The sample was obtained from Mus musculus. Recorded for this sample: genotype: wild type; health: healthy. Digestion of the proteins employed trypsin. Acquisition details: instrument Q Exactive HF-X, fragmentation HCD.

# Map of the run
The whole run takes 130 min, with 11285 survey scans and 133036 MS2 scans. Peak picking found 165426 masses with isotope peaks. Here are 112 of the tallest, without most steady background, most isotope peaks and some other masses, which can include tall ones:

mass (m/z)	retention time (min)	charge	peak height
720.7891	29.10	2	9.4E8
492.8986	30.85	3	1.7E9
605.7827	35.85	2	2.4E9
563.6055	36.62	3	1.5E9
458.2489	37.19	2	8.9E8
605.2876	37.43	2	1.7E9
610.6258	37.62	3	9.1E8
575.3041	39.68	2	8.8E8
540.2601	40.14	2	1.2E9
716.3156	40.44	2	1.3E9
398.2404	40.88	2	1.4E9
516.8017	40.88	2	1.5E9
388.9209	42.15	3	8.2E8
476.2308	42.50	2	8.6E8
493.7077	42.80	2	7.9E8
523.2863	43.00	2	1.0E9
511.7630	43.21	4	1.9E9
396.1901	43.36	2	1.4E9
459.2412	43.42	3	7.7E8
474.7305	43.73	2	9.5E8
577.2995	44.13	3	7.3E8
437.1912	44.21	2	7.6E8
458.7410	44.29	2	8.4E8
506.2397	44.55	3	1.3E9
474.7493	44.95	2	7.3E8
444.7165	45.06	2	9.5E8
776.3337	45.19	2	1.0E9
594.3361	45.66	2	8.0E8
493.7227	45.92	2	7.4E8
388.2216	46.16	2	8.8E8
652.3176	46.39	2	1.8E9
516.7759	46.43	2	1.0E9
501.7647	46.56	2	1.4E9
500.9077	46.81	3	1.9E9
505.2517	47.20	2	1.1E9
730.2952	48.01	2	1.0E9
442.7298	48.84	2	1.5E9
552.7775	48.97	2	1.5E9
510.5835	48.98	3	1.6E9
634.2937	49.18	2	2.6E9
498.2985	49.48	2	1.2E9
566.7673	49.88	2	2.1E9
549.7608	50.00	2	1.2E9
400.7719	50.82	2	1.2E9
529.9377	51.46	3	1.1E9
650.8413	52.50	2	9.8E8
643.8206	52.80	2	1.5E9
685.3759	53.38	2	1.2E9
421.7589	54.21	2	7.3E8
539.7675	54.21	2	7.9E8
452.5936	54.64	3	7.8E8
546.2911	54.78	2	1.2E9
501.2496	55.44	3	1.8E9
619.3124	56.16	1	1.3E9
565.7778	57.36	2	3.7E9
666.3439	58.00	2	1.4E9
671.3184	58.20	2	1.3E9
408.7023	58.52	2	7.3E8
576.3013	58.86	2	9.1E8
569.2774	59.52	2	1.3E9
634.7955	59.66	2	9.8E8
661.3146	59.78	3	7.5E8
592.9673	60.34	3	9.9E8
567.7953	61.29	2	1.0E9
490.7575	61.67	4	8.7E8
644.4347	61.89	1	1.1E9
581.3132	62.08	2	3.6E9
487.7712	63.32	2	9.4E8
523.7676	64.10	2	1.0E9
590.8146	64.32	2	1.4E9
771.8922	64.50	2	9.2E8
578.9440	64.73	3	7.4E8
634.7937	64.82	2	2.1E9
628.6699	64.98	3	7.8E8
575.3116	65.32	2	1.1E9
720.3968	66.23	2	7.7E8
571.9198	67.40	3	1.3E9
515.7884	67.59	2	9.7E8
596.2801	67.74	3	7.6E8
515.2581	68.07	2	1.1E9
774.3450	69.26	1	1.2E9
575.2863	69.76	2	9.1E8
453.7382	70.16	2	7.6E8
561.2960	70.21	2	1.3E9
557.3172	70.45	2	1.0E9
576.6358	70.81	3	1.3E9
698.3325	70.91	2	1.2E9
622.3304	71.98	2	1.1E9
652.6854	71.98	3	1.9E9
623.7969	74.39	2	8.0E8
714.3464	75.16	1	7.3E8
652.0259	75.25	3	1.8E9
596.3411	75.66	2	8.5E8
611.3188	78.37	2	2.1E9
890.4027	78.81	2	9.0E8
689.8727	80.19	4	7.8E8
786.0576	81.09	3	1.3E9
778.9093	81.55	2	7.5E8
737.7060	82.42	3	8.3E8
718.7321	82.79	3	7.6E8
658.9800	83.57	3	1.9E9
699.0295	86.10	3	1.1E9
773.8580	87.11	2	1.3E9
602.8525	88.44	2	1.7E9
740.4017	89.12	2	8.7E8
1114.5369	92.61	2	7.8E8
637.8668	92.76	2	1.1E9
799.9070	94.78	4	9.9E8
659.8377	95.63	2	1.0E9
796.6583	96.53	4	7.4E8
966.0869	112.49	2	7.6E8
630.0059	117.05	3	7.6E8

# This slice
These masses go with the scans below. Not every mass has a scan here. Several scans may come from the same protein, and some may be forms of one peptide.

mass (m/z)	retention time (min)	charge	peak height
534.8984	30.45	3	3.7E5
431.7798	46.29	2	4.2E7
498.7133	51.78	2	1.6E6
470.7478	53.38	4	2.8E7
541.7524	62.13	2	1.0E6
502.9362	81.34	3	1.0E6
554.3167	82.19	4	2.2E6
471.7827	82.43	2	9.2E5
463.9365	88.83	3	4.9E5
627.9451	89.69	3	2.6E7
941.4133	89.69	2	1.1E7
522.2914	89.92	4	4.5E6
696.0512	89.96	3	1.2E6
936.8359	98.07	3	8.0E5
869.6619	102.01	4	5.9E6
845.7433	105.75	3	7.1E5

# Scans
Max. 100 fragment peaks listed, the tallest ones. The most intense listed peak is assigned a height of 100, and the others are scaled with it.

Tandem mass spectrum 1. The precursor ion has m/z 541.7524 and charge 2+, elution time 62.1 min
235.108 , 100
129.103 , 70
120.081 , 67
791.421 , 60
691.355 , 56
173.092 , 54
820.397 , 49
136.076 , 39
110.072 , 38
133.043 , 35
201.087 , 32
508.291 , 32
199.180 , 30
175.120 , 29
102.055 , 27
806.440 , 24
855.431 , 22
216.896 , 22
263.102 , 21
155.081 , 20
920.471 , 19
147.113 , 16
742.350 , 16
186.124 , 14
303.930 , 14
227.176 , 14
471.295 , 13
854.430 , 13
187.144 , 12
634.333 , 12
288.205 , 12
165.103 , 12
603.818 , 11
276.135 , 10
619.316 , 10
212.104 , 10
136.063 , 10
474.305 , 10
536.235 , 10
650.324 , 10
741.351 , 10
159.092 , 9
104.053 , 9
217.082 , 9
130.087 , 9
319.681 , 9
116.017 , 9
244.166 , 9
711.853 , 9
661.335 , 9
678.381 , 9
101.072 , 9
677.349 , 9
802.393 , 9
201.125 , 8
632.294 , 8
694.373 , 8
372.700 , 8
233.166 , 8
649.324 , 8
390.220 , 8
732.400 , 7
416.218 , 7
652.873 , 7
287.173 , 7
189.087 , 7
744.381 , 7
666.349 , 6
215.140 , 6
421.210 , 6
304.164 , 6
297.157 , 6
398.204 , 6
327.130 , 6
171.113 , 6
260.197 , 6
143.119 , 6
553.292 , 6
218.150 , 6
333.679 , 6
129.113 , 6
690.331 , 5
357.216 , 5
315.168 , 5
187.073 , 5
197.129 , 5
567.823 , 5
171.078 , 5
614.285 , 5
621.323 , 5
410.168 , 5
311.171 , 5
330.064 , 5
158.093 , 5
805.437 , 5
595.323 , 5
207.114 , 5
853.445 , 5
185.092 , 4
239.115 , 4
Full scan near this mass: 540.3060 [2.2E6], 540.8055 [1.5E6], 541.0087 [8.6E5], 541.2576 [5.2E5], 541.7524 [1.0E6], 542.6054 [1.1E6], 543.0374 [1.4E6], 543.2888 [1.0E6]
Rank 1: DFEGC(cam)SVLR (0.99)
Ions assigned:
| m/z | ion |
|---|---|
| 102.055 | imm E |
| 120.081 | imm F |
| 129.113 | imm R |
| 133.043 | imm C(cam) |
| 158.093 | y(1)-17 |
| 175.120 | y(1) |
| 235.108 | a(2) |
| 263.102 | b(2) |
| 288.205 | y(2) |
| 474.305 | y(4) |
| 634.333 | y(5) |
| 691.355 | y(6) |
| 802.393 | y(7)-18 |
| 820.397 | y(7) |
Likely also present: KYEDIC(cam)PSTHNMDVPNIK, 4+, precursor 541.01. Ions: y(1) 147.113, y(2) 260.197, b(3) 421.210, y(4) 471.295, b(4) 536.235, b(5) 649.324

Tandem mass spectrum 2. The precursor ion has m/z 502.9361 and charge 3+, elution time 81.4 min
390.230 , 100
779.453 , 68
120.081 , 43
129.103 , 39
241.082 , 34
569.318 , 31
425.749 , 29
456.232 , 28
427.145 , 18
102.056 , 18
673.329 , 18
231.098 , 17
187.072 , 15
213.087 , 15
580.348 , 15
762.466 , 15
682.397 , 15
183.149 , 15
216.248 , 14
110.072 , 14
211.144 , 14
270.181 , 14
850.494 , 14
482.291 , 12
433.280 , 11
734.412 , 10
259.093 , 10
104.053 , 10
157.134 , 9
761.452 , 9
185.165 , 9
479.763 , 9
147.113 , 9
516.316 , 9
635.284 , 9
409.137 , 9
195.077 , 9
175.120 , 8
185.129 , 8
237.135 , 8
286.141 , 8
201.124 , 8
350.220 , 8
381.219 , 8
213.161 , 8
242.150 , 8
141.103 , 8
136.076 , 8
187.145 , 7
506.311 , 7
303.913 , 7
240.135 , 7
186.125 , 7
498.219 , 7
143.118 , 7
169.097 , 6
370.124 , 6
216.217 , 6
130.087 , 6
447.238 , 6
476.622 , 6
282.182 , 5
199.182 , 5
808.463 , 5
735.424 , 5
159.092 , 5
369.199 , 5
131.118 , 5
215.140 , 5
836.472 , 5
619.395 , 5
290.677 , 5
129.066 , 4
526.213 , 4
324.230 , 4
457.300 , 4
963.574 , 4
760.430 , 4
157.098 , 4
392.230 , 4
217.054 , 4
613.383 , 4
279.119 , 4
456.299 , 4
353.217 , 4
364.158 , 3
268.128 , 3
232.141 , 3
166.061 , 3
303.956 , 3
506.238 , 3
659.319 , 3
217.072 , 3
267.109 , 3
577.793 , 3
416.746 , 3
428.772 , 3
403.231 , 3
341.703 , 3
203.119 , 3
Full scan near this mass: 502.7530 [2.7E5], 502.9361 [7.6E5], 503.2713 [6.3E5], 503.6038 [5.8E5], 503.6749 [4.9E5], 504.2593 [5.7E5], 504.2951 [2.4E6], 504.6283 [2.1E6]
Rank 1: EEEGVLAPLLSHGR (0.99)
Ions assigned:
| m/z | ion |
|---|---|
| 102.056 | a(1) |
| 110.072 | imm H |
| 129.103 | GV-28 internal |
| 141.103 | AP-28 internal |
| 157.098 | GV internal |
| 157.134 | LA-28 internal |
| 169.097 | AP internal |
| 175.120 | y(1) |
| 183.149 | PL-28 internal |
| 185.129 | LA internal |
| 185.165 | VL-28 internal |
| 187.072 | EG internal |
| 201.124 | LS internal |
| 211.144 | PL internal |
| 213.161 | VL internal |
| 231.098 | a(2) |
| 232.141 | y(2) |
| 241.082 | b(2)-18 |
| 259.093 | b(2) |
| 268.128 | EGV-18 internal |
| 270.181 | GVL internal |
| 282.182 | LAP internal |
| 286.141 | EGV internal |
| 324.230 | PLL internal |
| 341.703 | y(6)^2+ |
| 369.199 | y(3) |
| 370.124 | b(3)-18 |
| 390.230 | y(7)^2+ |
| 416.746 | y(8)-18^2+ |
| 425.749 | y(8)^2+ |
| 427.145 | b(4)-18 |
| 456.232 | y(4) |
| 482.291 | y(9)^2+ |
| 526.213 | b(5)-18 |
| 569.318 | y(5) |
| 682.397 | y(6) |
| 779.453 | y(7) |
| 850.494 | y(8) |
| 963.574 | y(9) |

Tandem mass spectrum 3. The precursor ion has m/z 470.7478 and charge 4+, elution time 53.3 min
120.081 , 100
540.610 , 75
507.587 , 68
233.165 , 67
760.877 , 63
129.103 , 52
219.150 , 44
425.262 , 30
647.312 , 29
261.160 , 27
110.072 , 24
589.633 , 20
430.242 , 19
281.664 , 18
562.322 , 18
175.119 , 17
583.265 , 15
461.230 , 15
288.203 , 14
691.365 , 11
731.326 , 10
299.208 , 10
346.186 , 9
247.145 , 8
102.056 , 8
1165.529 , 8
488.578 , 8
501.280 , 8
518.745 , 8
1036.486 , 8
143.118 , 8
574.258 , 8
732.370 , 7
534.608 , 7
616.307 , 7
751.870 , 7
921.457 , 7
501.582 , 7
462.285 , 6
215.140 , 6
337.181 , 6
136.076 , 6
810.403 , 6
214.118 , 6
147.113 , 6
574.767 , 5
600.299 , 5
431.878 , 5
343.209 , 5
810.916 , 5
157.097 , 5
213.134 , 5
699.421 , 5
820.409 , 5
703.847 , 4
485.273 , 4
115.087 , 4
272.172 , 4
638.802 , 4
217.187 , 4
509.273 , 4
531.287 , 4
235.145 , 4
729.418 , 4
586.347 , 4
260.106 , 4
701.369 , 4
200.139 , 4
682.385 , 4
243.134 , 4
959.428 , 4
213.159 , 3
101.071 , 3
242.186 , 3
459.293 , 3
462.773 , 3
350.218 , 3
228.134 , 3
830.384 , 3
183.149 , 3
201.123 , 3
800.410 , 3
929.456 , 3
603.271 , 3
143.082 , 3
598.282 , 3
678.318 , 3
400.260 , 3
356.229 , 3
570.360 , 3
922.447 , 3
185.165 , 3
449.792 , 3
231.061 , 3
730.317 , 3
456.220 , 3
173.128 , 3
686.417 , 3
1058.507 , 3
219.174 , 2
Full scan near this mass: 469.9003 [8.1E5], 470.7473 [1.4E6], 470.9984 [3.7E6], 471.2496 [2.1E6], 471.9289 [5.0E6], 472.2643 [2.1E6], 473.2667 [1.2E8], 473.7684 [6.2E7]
Rank 1: IFVGGIKEDTEEHHLR (0.50) / LFVGGIKEDTEEHHLR (0.50)
The sequence fits with Ile and with Leu.
Ions assigned (first sequence):
| m/z | ion |
|---|---|
| 102.056 | imm E |
| 110.072 | imm H |
| 120.081 | imm F |
| 129.103 | VG-28 internal |
| 157.097 | VG internal |
| 175.119 | y(1) |
| 213.134 | y(3)^2+ |
| 214.118 | VGG internal |
| 219.150 | FV-28 internal |
| 228.134 | GGI internal |
| 233.165 | a(2) |
| 242.186 | IK internal |
| 247.145 | FV internal |
| 261.160 | b(2) |
| 281.664 | y(4)^2+ |
| 288.203 | y(2) |
| 299.208 | GIK internal |
| 337.181 | y(5)-18^2+ |
| 346.186 | y(5)^2+ |
| 356.229 | GGIK internal |
| 425.262 | y(3) |
| 431.878 | y(10)^3+ |
| 461.230 | y(7)^2+ |
| 488.578 | y(12)^3+ |
| 507.587 | y(13)^3+ |
| 518.745 | y(8)^2+ |
| 540.610 | y(14)^3+ |
| 562.322 | y(4) |
| 574.258 | y(9)-18^2+ |
| 583.265 | y(9)^2+ |
| 589.633 | y(15)^3+ |
| 638.802 | y(10)-17^2+ |
| 647.312 | y(10)^2+ |
| 691.365 | y(5) |
| 732.370 | y(12)^2+ |
| 751.870 | y(13)-18^2+ |
| 760.877 | y(13)^2+ |
| 820.409 | y(6) |
| 921.457 | y(7) |
| 1036.486 | y(8) |
| 1165.529 | y(9) |

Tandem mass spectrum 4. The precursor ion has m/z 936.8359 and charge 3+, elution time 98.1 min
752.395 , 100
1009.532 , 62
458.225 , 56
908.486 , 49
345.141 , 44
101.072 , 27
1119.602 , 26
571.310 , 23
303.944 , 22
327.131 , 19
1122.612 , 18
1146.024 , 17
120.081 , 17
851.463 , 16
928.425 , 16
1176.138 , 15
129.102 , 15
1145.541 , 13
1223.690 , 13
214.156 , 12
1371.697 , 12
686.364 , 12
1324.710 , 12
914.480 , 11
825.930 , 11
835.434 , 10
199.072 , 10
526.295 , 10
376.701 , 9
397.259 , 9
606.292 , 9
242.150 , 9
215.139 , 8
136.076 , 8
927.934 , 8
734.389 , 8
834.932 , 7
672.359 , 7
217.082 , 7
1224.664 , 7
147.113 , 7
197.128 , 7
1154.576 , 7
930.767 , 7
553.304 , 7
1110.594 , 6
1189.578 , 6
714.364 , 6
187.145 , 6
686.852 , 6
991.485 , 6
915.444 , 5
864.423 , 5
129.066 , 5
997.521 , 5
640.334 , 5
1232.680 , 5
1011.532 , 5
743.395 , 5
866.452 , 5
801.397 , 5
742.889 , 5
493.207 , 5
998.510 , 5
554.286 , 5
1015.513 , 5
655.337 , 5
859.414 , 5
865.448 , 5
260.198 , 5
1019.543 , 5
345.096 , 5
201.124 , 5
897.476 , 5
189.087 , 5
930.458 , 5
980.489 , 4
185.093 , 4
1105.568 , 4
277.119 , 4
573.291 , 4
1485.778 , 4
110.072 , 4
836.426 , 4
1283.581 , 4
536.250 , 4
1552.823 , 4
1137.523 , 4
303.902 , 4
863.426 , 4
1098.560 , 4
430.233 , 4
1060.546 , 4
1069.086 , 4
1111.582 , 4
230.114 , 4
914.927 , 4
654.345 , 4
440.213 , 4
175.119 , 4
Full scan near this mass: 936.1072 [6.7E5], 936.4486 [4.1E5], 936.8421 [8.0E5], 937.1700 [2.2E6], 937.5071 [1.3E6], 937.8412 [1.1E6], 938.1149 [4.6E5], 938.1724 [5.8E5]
Rank 1: DTQLITVDEKLDITTLTGVPEEHIK (0.99)
Ions assigned:
| m/z | ion |
|---|---|
| 101.072 | imm Q |
| 110.072 | imm H |
| 129.102 | y(1)-18 |
| 147.113 | y(1) |
| 187.145 | IT-28 internal |
| 189.087 | a(2) |
| 197.128 | VP internal |
| 199.072 | b(2)-18 |
| 201.124 | TV internal |
| 214.156 | QL-28 internal |
| 215.139 | IT internal |
| 217.082 | b(2) |
| 230.114 | TQ internal |
| 242.150 | QL internal |
| 260.198 | y(2) |
| 327.131 | b(3)-18 |
| 345.141 | b(3) |
| 376.701 | y(6)^2+ |
| 397.259 | y(3) |
| 430.233 | a(4) |
| 440.213 | b(4)-18 |
| 458.225 | b(4) |
| 493.207 | PEEH internal |
| 526.295 | y(4) |
| 553.304 | b(5)-18 |
| 554.286 | b(5)-17 |
| 571.310 | b(5) |
| 606.292 | PEEHI internal |
| 654.345 | b(6)-18 |
| 655.337 | y(5) |
| 672.359 | b(6) |
| 686.364 | b(12)^2+ |
| 734.389 | y(6)-18 |
| 742.889 | b(13)^2+ |
| 743.395 | b(13)^2+ isotope |
| 752.395 | y(6) |
| 834.932 | b(15)-18^2+ |
| 835.434 | b(15)-17^2+ |
| 851.463 | y(7) |
| 908.486 | y(8) |
| 1009.532 | y(9) |
| 1019.543 | y(18)^2+ |
| 1060.546 | y(19)-17^2+ |
| 1069.086 | y(19)^2+ |
| 1110.594 | y(20)-18^2+ |
| 1119.602 | y(20)^2+ |
| 1122.612 | y(10) |
| 1176.138 | y(21)^2+ |
| 1223.690 | y(22)-18^2+ |
| 1232.680 | y(22)^2+ |
| 1324.710 | y(12) |
| 1371.697 | b(12) |
| 1552.823 | y(14) |

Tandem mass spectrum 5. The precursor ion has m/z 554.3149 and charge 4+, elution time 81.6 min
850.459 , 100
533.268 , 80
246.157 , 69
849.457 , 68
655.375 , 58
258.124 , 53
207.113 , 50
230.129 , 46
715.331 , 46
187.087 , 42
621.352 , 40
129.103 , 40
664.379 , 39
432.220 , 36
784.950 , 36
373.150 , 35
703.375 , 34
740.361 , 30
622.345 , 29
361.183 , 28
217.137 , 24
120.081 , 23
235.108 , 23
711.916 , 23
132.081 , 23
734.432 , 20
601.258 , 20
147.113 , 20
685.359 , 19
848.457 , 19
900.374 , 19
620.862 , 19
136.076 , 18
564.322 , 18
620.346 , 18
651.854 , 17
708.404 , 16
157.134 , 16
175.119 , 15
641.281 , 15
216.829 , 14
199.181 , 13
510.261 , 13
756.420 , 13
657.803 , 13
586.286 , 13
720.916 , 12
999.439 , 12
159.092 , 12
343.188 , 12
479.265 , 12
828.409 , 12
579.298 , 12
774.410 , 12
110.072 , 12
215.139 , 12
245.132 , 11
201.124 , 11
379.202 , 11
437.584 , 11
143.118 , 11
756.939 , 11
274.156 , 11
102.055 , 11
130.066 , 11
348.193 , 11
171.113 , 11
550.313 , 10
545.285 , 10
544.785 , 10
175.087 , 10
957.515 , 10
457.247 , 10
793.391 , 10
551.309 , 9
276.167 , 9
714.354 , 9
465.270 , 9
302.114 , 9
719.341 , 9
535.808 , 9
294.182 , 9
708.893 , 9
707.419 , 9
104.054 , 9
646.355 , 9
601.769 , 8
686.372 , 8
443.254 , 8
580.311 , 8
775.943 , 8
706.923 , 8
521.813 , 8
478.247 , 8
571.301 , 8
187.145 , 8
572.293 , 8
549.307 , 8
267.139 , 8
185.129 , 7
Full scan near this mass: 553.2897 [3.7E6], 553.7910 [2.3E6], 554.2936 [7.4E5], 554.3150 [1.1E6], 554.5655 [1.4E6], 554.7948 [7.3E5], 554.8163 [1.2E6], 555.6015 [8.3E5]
Rank 1: KILHVDNHIGISIAGLTADAR (0.99)
Ions assigned:
| m/z | ion |
|---|---|
| 110.072 | imm H |
| 175.119 | y(1) |
| 246.157 | y(2) |
| 267.139 | y(5)^2+ |
| 343.188 | y(7)-18^2+ |
| 361.183 | y(3) |
| 432.220 | y(4) |
| 443.254 | b(12)^3+ |
| 479.265 | b(8)^2+ |
| 533.268 | y(5) |
| 535.808 | b(9)^2+ |
| 564.322 | b(10)^2+ |
| 620.862 | b(11)^2+ |
| 646.355 | y(6) |
| 655.375 | b(12)-18^2+ |
| 664.379 | b(12)^2+ |
| 685.359 | y(7)-18 |
| 703.375 | y(7) |
| 711.916 | b(13)-18^2+ |
| 720.916 | b(13)^2+ |
| 774.410 | y(8) |
| 775.943 | b(15)-18^2+ |
| 784.950 | b(15)^2+ |
| 957.515 | b(8) |
Likely also present: AWDIAVATMK, 2+, precursor 553.29. Ions: y(1) 147.113, b(2) 258.124, b(3) 373.150, y(3) 379.202, y(5) 549.307, y(6) 620.346, y(8) 848.457

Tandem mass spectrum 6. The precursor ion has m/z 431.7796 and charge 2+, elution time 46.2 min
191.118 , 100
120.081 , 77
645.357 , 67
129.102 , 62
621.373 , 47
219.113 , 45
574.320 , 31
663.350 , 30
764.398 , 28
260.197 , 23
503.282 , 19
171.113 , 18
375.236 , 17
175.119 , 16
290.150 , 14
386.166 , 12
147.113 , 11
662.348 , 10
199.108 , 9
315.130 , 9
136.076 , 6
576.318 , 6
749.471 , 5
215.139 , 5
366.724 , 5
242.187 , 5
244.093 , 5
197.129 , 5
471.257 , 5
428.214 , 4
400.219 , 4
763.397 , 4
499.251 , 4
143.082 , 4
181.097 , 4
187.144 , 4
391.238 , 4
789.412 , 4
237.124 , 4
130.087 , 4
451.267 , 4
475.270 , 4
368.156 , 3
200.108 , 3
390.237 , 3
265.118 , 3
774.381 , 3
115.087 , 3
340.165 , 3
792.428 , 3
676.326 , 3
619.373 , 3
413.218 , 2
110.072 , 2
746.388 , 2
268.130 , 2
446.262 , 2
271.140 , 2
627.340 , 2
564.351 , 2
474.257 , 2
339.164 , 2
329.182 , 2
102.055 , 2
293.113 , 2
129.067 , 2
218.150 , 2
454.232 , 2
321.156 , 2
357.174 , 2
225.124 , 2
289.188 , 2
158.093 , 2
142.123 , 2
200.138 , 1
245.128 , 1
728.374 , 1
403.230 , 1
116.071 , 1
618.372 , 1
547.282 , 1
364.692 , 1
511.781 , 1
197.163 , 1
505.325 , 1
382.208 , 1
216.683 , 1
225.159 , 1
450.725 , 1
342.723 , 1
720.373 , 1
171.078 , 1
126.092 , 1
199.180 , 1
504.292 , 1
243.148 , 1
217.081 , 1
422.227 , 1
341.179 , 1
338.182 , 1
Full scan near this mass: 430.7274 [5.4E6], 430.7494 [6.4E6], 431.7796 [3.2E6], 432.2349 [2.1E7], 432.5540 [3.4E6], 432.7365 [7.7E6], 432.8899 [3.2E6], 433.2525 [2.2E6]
Rank 1: IKGILYR (0.90)
Ions assigned:
| m/z | ion |
|---|---|
| 136.076 | imm Y |
| 158.093 | y(1)-17 |
| 175.119 | y(1) |
| 225.159 | b(2)-17 |
| 242.187 | b(2) |
| 321.156 | y(2)-17 |
| 338.182 | y(2) |
| 366.724 | y(6)-17^2+ |
| 375.236 | y(6)^2+ |
| 451.267 | y(3) |
| 564.351 | y(4) |
| 621.373 | y(5) |
| 749.471 | y(6) |
Likely also present: AFAAGADIK, 2+, precursor 432.24. Ions: y(1) 147.113, b(2) 219.113, y(2) 260.197, b(3) 290.150, y(4) 446.262, y(5) 503.282, y(6) 574.320, y(7) 645.357, y(8) 792.428

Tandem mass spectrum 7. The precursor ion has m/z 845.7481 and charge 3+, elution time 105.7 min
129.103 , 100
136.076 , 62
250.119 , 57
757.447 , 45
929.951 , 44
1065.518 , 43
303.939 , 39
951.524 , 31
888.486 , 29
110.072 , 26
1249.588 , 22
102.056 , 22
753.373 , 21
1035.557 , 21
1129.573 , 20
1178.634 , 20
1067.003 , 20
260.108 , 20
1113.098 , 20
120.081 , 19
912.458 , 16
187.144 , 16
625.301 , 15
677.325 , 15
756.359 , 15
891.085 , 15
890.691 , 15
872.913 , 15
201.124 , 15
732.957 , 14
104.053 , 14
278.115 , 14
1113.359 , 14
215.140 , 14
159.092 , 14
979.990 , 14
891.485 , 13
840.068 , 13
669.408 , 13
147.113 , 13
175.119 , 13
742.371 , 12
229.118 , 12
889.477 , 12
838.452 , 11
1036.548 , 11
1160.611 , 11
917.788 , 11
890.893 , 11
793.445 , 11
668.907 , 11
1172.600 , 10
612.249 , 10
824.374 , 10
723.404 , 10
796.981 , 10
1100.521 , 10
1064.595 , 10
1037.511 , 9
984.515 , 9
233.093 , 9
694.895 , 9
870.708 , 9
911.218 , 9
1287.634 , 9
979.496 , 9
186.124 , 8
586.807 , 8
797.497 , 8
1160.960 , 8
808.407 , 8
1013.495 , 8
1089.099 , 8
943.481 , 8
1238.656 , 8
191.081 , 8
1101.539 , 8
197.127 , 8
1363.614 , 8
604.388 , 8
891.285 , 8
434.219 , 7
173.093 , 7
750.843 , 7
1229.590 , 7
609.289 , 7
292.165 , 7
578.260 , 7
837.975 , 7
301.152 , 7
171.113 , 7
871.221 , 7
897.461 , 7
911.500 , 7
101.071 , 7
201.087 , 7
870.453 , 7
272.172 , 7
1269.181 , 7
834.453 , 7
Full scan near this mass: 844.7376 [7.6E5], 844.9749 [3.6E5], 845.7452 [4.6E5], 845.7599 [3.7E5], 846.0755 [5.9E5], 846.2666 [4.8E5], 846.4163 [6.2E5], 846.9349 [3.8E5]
Rank 1: NYKGDVPMTEIDHFMPLLMQR (0.99)
Ions assigned:
| m/z | ion |
|---|---|
| 101.071 | imm Q |
| 102.056 | imm E |
| 104.053 | imm M |
| 110.072 | imm H |
| 120.081 | imm F |
| 136.076 | imm Y |
| 175.119 | y(1) |
| 250.119 | a(2) |
| 260.108 | b(2)-18 |
| 278.115 | b(2) |
| 301.152 | KGD internal |
| 434.219 | y(3) |
| 578.260 | b(5) |
| 586.807 | y(9)^2+ |
| 677.325 | b(6) |
| 750.843 | b(13)^2+ |
| 753.373 | y(19)^3+ |
| 756.359 | b(7)-18 |
| 757.447 | y(6) |
| 824.374 | b(14)^2+ |
| 840.068 | prec-17^3+ |
| 872.913 | y(14)-17^2+ |
| 888.486 | y(7) |
| 929.951 | y(15)^2+ |
| 979.496 | y(16)^2+ |
| 979.990 | y(16)^2+ isotope |
| 1035.557 | y(8) |
| 1065.518 | y(18)^2+ |
| 1129.573 | y(19)^2+ |
| 1172.600 | y(9) |
| 1287.634 | y(10) |
| 1363.614 | b(12) |

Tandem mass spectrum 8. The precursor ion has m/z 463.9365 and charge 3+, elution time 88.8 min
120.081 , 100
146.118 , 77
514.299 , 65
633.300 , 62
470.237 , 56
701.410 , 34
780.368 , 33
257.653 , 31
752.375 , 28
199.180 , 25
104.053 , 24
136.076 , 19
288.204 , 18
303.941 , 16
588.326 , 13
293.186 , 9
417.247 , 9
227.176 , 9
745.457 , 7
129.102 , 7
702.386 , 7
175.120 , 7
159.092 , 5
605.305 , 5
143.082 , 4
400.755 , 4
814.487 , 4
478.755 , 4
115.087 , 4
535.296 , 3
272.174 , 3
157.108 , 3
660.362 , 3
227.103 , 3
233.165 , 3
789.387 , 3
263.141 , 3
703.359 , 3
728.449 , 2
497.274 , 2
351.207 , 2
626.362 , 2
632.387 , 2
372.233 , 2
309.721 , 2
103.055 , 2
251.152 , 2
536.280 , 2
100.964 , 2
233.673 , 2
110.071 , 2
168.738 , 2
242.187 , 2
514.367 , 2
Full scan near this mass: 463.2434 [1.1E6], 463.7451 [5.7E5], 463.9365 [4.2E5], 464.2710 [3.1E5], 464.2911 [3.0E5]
Rank 1: LKVFLSGMPELR (0.99)
Ions assigned:
| m/z | ion |
|---|---|
| 104.053 | imm M |
| 120.081 | imm F |
| 157.108 | y(1)-18 |
| 175.120 | y(1) |
| 242.187 | b(2) |
| 257.653 | y(4)^2+ |
| 288.204 | y(2) |
| 417.247 | y(3) |
| 497.274 | y(4)-17 |
| 514.299 | y(4) |
| 745.457 | b(7) |
| 789.387 | y(7) |

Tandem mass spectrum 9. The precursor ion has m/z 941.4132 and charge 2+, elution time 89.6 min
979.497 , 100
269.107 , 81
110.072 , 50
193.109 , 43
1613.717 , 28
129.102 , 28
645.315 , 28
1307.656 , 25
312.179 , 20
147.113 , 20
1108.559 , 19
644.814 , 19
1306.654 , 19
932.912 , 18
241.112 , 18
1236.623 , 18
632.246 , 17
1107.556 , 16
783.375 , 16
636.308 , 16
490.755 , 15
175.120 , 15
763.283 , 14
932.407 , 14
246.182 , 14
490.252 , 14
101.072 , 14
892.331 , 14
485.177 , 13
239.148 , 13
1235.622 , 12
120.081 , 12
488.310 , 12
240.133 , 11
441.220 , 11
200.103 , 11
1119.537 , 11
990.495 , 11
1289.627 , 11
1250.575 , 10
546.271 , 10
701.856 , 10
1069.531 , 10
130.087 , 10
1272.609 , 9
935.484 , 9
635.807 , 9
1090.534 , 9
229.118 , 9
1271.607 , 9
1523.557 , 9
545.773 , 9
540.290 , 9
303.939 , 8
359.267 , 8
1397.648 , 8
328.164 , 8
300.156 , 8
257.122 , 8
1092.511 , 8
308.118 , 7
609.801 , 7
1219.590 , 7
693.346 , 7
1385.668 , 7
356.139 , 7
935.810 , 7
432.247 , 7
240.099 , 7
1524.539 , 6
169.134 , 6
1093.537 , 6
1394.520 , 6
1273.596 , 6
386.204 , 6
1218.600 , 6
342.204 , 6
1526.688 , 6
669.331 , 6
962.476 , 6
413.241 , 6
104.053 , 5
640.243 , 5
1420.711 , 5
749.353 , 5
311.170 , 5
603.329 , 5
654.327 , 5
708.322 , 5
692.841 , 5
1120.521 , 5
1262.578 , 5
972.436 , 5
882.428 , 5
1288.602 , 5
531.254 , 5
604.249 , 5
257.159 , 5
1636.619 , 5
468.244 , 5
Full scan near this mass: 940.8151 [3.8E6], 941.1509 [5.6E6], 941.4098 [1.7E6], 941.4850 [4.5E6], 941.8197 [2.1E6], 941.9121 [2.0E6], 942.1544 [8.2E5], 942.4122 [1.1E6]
Rank 1: HMSEFMEC(cam)NLDELVK (0.99)
Ions assigned:
| m/z | ion |
|---|---|
| 104.053 | imm M |
| 110.072 | imm H |
| 120.081 | imm F |
| 129.102 | y(1)-18 |
| 130.087 | y(1)-17 |
| 147.113 | y(1) |
| 241.112 | a(2) |
| 246.182 | y(2) |
| 269.107 | b(2) |
| 342.204 | ELV internal |
| 356.139 | b(3) |
| 359.267 | y(3) |
| 485.177 | b(4) |
| 488.310 | y(4) |
| 603.329 | y(5) |
| 632.246 | b(5) |
| 640.243 | b(10)^2+ |
| 763.283 | b(6) |
| 892.331 | b(7) |
| 932.407 | prec-18^2+ |
| 932.912 | prec-17^2+ |
| 990.495 | y(8) |
| 1119.537 | y(9) |
| 1250.575 | y(10) |
| 1394.520 | b(11) |
| 1397.648 | y(11) |
| 1523.557 | b(12) |
| 1526.688 | y(12) |
| 1613.717 | y(13) |
Likely also present: QKEVNENFAIDLIAQQPVNEVEHR, 3+, precursor 940.82. Ions: y(1) 175.120, b(2) 257.159, y(2) 312.179, b(3) 386.204, y(3) 441.220, y(4) 540.290, y(5) 669.331, y(6) 783.375, y(8) 979.497, y(9) 1107.556, y(10) 1235.622, y(11) 1306.654

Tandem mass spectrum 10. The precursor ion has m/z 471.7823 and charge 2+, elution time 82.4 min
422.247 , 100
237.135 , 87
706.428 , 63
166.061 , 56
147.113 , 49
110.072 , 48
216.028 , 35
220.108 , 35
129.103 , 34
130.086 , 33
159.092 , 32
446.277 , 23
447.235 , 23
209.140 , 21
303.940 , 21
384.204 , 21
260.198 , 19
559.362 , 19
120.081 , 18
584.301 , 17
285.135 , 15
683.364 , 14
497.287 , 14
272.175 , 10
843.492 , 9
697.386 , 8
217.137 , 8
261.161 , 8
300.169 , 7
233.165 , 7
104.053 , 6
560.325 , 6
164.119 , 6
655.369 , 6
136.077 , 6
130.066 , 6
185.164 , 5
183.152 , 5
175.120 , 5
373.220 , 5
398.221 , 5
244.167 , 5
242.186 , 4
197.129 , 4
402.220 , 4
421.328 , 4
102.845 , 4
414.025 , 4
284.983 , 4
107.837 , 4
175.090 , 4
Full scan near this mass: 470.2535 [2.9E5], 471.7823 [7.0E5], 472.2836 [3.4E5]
Rank 1: VHFLWIK (0.99)
Ions assigned:
| m/z | ion |
|---|---|
| 110.072 | imm H |
| 120.081 | imm F |
| 129.103 | y(1)-18 |
| 130.086 | y(1)-17 |
| 147.113 | y(1) |
| 159.092 | imm W |
| 209.140 | a(2) |
| 233.165 | FL-28 internal |
| 237.135 | b(2) |
| 242.186 | y(2)-18 |
| 260.198 | y(2) |
| 261.161 | FL internal |
| 272.175 | LW-28 internal |
| 285.135 | HF internal |
| 300.169 | LW internal |
| 384.204 | b(3) |
| 398.221 | HFL internal |
| 422.247 | y(6)^2+ |
| 446.277 | y(3) |
| 497.287 | b(4) |
| 559.362 | y(4) |
| 560.325 | FLWI internal |
| 584.301 | HFLW internal |
| 655.369 | a(5) |
| 683.364 | b(5) |
| 706.428 | y(5) |
| 843.492 | y(6) |

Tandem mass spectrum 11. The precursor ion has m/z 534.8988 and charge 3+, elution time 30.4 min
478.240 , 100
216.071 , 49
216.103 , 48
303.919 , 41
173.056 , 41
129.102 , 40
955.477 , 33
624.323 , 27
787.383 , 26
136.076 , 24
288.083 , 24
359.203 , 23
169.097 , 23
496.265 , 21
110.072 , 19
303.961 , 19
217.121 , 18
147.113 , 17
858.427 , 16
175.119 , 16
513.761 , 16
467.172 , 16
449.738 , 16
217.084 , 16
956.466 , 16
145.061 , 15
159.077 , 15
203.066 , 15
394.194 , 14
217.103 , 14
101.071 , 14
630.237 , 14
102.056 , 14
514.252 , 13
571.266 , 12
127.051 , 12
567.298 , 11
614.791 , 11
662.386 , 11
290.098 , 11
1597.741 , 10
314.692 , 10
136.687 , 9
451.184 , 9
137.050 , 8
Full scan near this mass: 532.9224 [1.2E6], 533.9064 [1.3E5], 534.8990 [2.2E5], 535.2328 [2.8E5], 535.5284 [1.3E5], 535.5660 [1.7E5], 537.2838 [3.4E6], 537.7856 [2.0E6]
Rank 1: N(deam)GDSSDAPAYGAHPSR (0.90)
Ions assigned:
| m/z | ion |
|---|---|
| 110.072 | imm H |
| 136.076 | imm Y |
| 145.061 | a(2) |
| 169.097 | AP internal |
| 173.056 | b(2) |
| 175.119 | y(1) |
| 203.066 | DS internal |
| 288.083 | b(3) |
| 290.098 | DSS internal |
| 359.203 | y(3) |
| 394.194 | y(7)^2+ |
| 478.240 | y(9)^2+ |
| 496.265 | y(4) |
| 513.761 | y(10)^2+ |
| 567.298 | y(5) |
| 571.266 | y(11)^2+ |
| 614.791 | y(12)^2+ |
| 624.323 | y(6) |
| 787.383 | y(7) |
| 858.427 | y(8) |
| 955.477 | y(9) |

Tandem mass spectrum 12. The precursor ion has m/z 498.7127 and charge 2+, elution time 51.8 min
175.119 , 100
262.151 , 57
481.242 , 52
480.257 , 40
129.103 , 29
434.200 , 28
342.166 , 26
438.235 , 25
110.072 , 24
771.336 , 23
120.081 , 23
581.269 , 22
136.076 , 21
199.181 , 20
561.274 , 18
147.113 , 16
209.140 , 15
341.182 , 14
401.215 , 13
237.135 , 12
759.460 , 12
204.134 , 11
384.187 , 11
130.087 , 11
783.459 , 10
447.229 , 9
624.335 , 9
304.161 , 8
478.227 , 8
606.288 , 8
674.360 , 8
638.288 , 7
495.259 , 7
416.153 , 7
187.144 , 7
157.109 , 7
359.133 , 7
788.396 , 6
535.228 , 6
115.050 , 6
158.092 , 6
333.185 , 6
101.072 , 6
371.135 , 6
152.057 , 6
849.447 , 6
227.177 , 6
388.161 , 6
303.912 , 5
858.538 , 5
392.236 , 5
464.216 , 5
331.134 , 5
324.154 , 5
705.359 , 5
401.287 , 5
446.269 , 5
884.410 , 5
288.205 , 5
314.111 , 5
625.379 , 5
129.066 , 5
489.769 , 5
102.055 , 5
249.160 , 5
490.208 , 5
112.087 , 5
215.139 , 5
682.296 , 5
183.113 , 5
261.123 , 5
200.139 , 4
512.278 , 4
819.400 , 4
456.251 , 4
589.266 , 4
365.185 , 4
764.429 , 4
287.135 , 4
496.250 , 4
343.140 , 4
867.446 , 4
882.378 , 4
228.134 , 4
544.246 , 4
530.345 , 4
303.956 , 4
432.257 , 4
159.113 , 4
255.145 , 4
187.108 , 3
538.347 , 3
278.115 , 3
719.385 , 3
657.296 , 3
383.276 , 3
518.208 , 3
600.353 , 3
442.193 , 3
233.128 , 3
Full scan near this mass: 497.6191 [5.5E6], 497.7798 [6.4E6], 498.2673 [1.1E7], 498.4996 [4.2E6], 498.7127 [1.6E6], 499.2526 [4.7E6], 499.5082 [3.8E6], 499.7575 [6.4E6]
Rank 1: GGN(-nh3)FGFGDSR (0.65)
Ions assigned:
| m/z | ion |
|---|---|
| 112.087 | imm R-17 |
| 115.050 | b(2) |
| 120.081 | imm F |
| 157.109 | y(1)-18 |
| 158.092 | y(1)-17 |
| 175.119 | y(1) |
| 262.151 | y(2) |
| 359.133 | b(4) |
| 388.161 | a(5) |
| 416.153 | b(5) |
| 434.200 | y(4) |
| 581.269 | y(5) |
| 638.288 | y(6) |
| 882.378 | y(8) |

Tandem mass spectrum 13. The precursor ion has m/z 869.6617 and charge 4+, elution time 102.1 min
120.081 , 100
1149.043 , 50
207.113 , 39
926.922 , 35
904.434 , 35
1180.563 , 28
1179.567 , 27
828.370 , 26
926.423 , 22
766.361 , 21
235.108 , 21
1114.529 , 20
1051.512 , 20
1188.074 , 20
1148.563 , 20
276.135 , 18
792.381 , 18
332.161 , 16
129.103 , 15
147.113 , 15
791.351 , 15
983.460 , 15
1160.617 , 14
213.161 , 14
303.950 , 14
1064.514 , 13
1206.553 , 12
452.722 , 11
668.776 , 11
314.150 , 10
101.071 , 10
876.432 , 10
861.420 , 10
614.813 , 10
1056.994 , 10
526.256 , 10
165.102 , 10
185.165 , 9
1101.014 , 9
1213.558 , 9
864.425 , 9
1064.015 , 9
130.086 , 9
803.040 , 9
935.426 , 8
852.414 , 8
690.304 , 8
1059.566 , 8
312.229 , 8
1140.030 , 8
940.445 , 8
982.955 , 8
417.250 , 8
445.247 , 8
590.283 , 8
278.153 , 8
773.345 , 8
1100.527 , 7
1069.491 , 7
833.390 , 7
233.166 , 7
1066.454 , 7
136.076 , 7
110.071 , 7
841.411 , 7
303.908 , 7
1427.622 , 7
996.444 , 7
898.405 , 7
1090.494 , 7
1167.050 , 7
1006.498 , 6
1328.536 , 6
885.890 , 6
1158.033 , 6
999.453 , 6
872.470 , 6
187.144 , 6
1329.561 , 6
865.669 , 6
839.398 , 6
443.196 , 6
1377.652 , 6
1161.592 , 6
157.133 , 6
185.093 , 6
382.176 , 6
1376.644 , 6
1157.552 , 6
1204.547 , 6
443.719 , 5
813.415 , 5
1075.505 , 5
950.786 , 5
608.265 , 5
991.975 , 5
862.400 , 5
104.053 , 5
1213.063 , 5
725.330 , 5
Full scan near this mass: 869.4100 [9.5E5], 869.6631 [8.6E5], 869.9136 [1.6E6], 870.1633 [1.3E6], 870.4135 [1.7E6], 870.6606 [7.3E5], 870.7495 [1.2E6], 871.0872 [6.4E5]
Rank 1: none found

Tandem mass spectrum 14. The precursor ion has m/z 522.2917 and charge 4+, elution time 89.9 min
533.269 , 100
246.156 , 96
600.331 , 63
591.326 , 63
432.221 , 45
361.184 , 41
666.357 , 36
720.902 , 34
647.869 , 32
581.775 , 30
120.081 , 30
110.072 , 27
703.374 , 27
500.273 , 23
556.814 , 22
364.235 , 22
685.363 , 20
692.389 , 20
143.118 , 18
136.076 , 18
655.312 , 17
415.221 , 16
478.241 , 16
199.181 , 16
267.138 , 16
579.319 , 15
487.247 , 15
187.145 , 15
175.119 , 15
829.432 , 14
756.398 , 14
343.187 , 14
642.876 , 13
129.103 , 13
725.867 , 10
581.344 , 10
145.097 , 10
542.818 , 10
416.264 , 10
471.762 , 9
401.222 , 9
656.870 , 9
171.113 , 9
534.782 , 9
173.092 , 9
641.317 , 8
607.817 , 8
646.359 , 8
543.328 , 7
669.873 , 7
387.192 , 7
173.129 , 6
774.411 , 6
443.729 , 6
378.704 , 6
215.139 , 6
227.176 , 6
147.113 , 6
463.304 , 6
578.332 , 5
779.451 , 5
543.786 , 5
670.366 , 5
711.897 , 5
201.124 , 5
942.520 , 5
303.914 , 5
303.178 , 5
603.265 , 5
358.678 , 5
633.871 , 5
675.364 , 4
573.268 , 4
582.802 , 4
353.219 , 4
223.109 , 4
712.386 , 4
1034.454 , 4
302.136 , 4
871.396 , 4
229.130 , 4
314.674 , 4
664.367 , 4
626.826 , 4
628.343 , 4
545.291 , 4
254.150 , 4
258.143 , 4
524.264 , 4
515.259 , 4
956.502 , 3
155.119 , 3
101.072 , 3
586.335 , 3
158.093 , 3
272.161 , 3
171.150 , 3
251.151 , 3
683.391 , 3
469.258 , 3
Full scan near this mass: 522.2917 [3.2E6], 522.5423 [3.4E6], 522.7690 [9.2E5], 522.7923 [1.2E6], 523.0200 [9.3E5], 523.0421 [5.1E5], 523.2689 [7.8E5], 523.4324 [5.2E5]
Compared with scan 5, the neutral mass is about 128.09 Da lighter. Shared peaks include scan 5's y(2), y(3), y(4), y(5), y(5)^2+, y(6), y(7) and y(8). Shifted by that mass, divided by the ion's charge: scan 5's b(8) to 829.432 (b(7) here), b(8)^2+ to 415.221 (b(7)^2+ here), b(9)^2+ to 471.762 (b(8)^2+ here), b(10)^2+ to 500.273 (b(9)^2+ here), b(11)^2+ to 556.814 (b(10)^2+ here).
Rank 1: ILHVDNHIGISIAGLTADAR (0.99)
Ions assigned:
| m/z | ion |
|---|---|
| 110.072 | imm H |
| 143.118 | IG-28 internal |
| 145.097 | TA-28 internal |
| 158.093 | y(1)-17 |
| 171.113 | IG internal |
| 173.092 | TA internal |
| 173.129 | IS-28 internal |
| 175.119 | y(1) |
| 187.145 | LT-28 internal |
| 199.181 | a(2) |
| 201.124 | IS internal |
| 215.139 | LT internal |
| 227.176 | b(2) |
| 229.130 | y(2)-17 |
| 246.156 | y(2) |
| 251.151 | LH internal |
| 254.150 | SIA-18 internal |
| 258.143 | GIS internal |
| 267.138 | y(5)^2+ |
| 272.161 | SIA internal |
| 314.674 | y(6)-18^2+ |
| 343.187 | y(7)-18^2+ |
| 361.184 | y(3) |
| 364.235 | b(3) |
| 378.704 | y(8)-18^2+ |
| 415.221 | b(7)^2+ |
| 432.221 | y(4) |
| 463.304 | b(4) |
| 471.762 | b(8)^2+ |
| 500.273 | b(9)^2+ |
| 515.259 | y(5)-18 |
| 533.269 | y(5) |
| 556.814 | b(10)^2+ |
| 578.332 | b(5) |
| 591.326 | b(11)-18^2+ |
| 600.331 | b(11)^2+ |
| 628.343 | y(6)-18 |
| 646.359 | y(6) |
| 647.869 | b(12)-18^2+ |
| 656.870 | b(12)^2+ |
| 683.391 | b(13)-18^2+ |
| 685.363 | y(7)-18 |
| 692.389 | b(13)^2+ |
| 703.374 | y(7) |
| 711.897 | b(14)-18^2+ |
| 712.386 | b(14)-17^2+ |
| 720.902 | b(14)^2+ |
| 756.398 | y(8)-18 |
| 774.411 | y(8) |
| 829.432 | b(7) |
| 942.520 | b(8) |

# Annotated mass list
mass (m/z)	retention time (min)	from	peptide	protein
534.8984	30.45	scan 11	N(deam)GDSSDAPAYGAHPSR	Tor1aip1
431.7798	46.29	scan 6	IKGILYR	Atp5f1c
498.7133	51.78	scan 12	GGN(-nh3)FGFGDSR (uncertain)	Hnrnpa2b1, if the peptide is right
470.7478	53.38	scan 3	IFVGGIKEDTEEHHLR (I or L uncertain)	Hnrnpa2b1 (or a close relative)
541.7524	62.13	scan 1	DFEGC(cam)SVLR	Ptpn23
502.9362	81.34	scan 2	EEEGVLAPLLSHGR	Ap1m2
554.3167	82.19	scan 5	KILHVDNHIGISIAGLTADAR	Psma1
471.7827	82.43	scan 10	VHFLWIK	Ap1m2
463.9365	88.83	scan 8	LKVFLSGMPELR	Ap1m2
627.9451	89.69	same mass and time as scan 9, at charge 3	HMSEFMEC(cam)NLDELVK	Psma1
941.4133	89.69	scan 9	HMSEFMEC(cam)NLDELVK	Psma1
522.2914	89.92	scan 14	ILHVDNHIGISIAGLTADAR	Psma1
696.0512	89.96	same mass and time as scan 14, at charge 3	ILHVDNHIGISIAGLTADAR	Psma1
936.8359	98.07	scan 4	DTQLITVDEKLDITTLTGVPEEHIK	Ndufs4
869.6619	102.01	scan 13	unassigned	-
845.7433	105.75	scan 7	NYKGDVPMTEIDHFMPLLMQR	Ap1m2

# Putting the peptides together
- Scans 2, 7, 8 and 10: 4 peptides of AP-1 complex subunit mu-2 (Ap1m2, Q9WVP1). These scans cover residues 20-61 and 200-211 of its 423 residues.
- Scans 5, 9 and 14: 3 peptides of Proteasome subunit alpha type-1 (Psma1, Q9R1P4). These scans cover residues 62-82 and 175-189 of its 263 residues.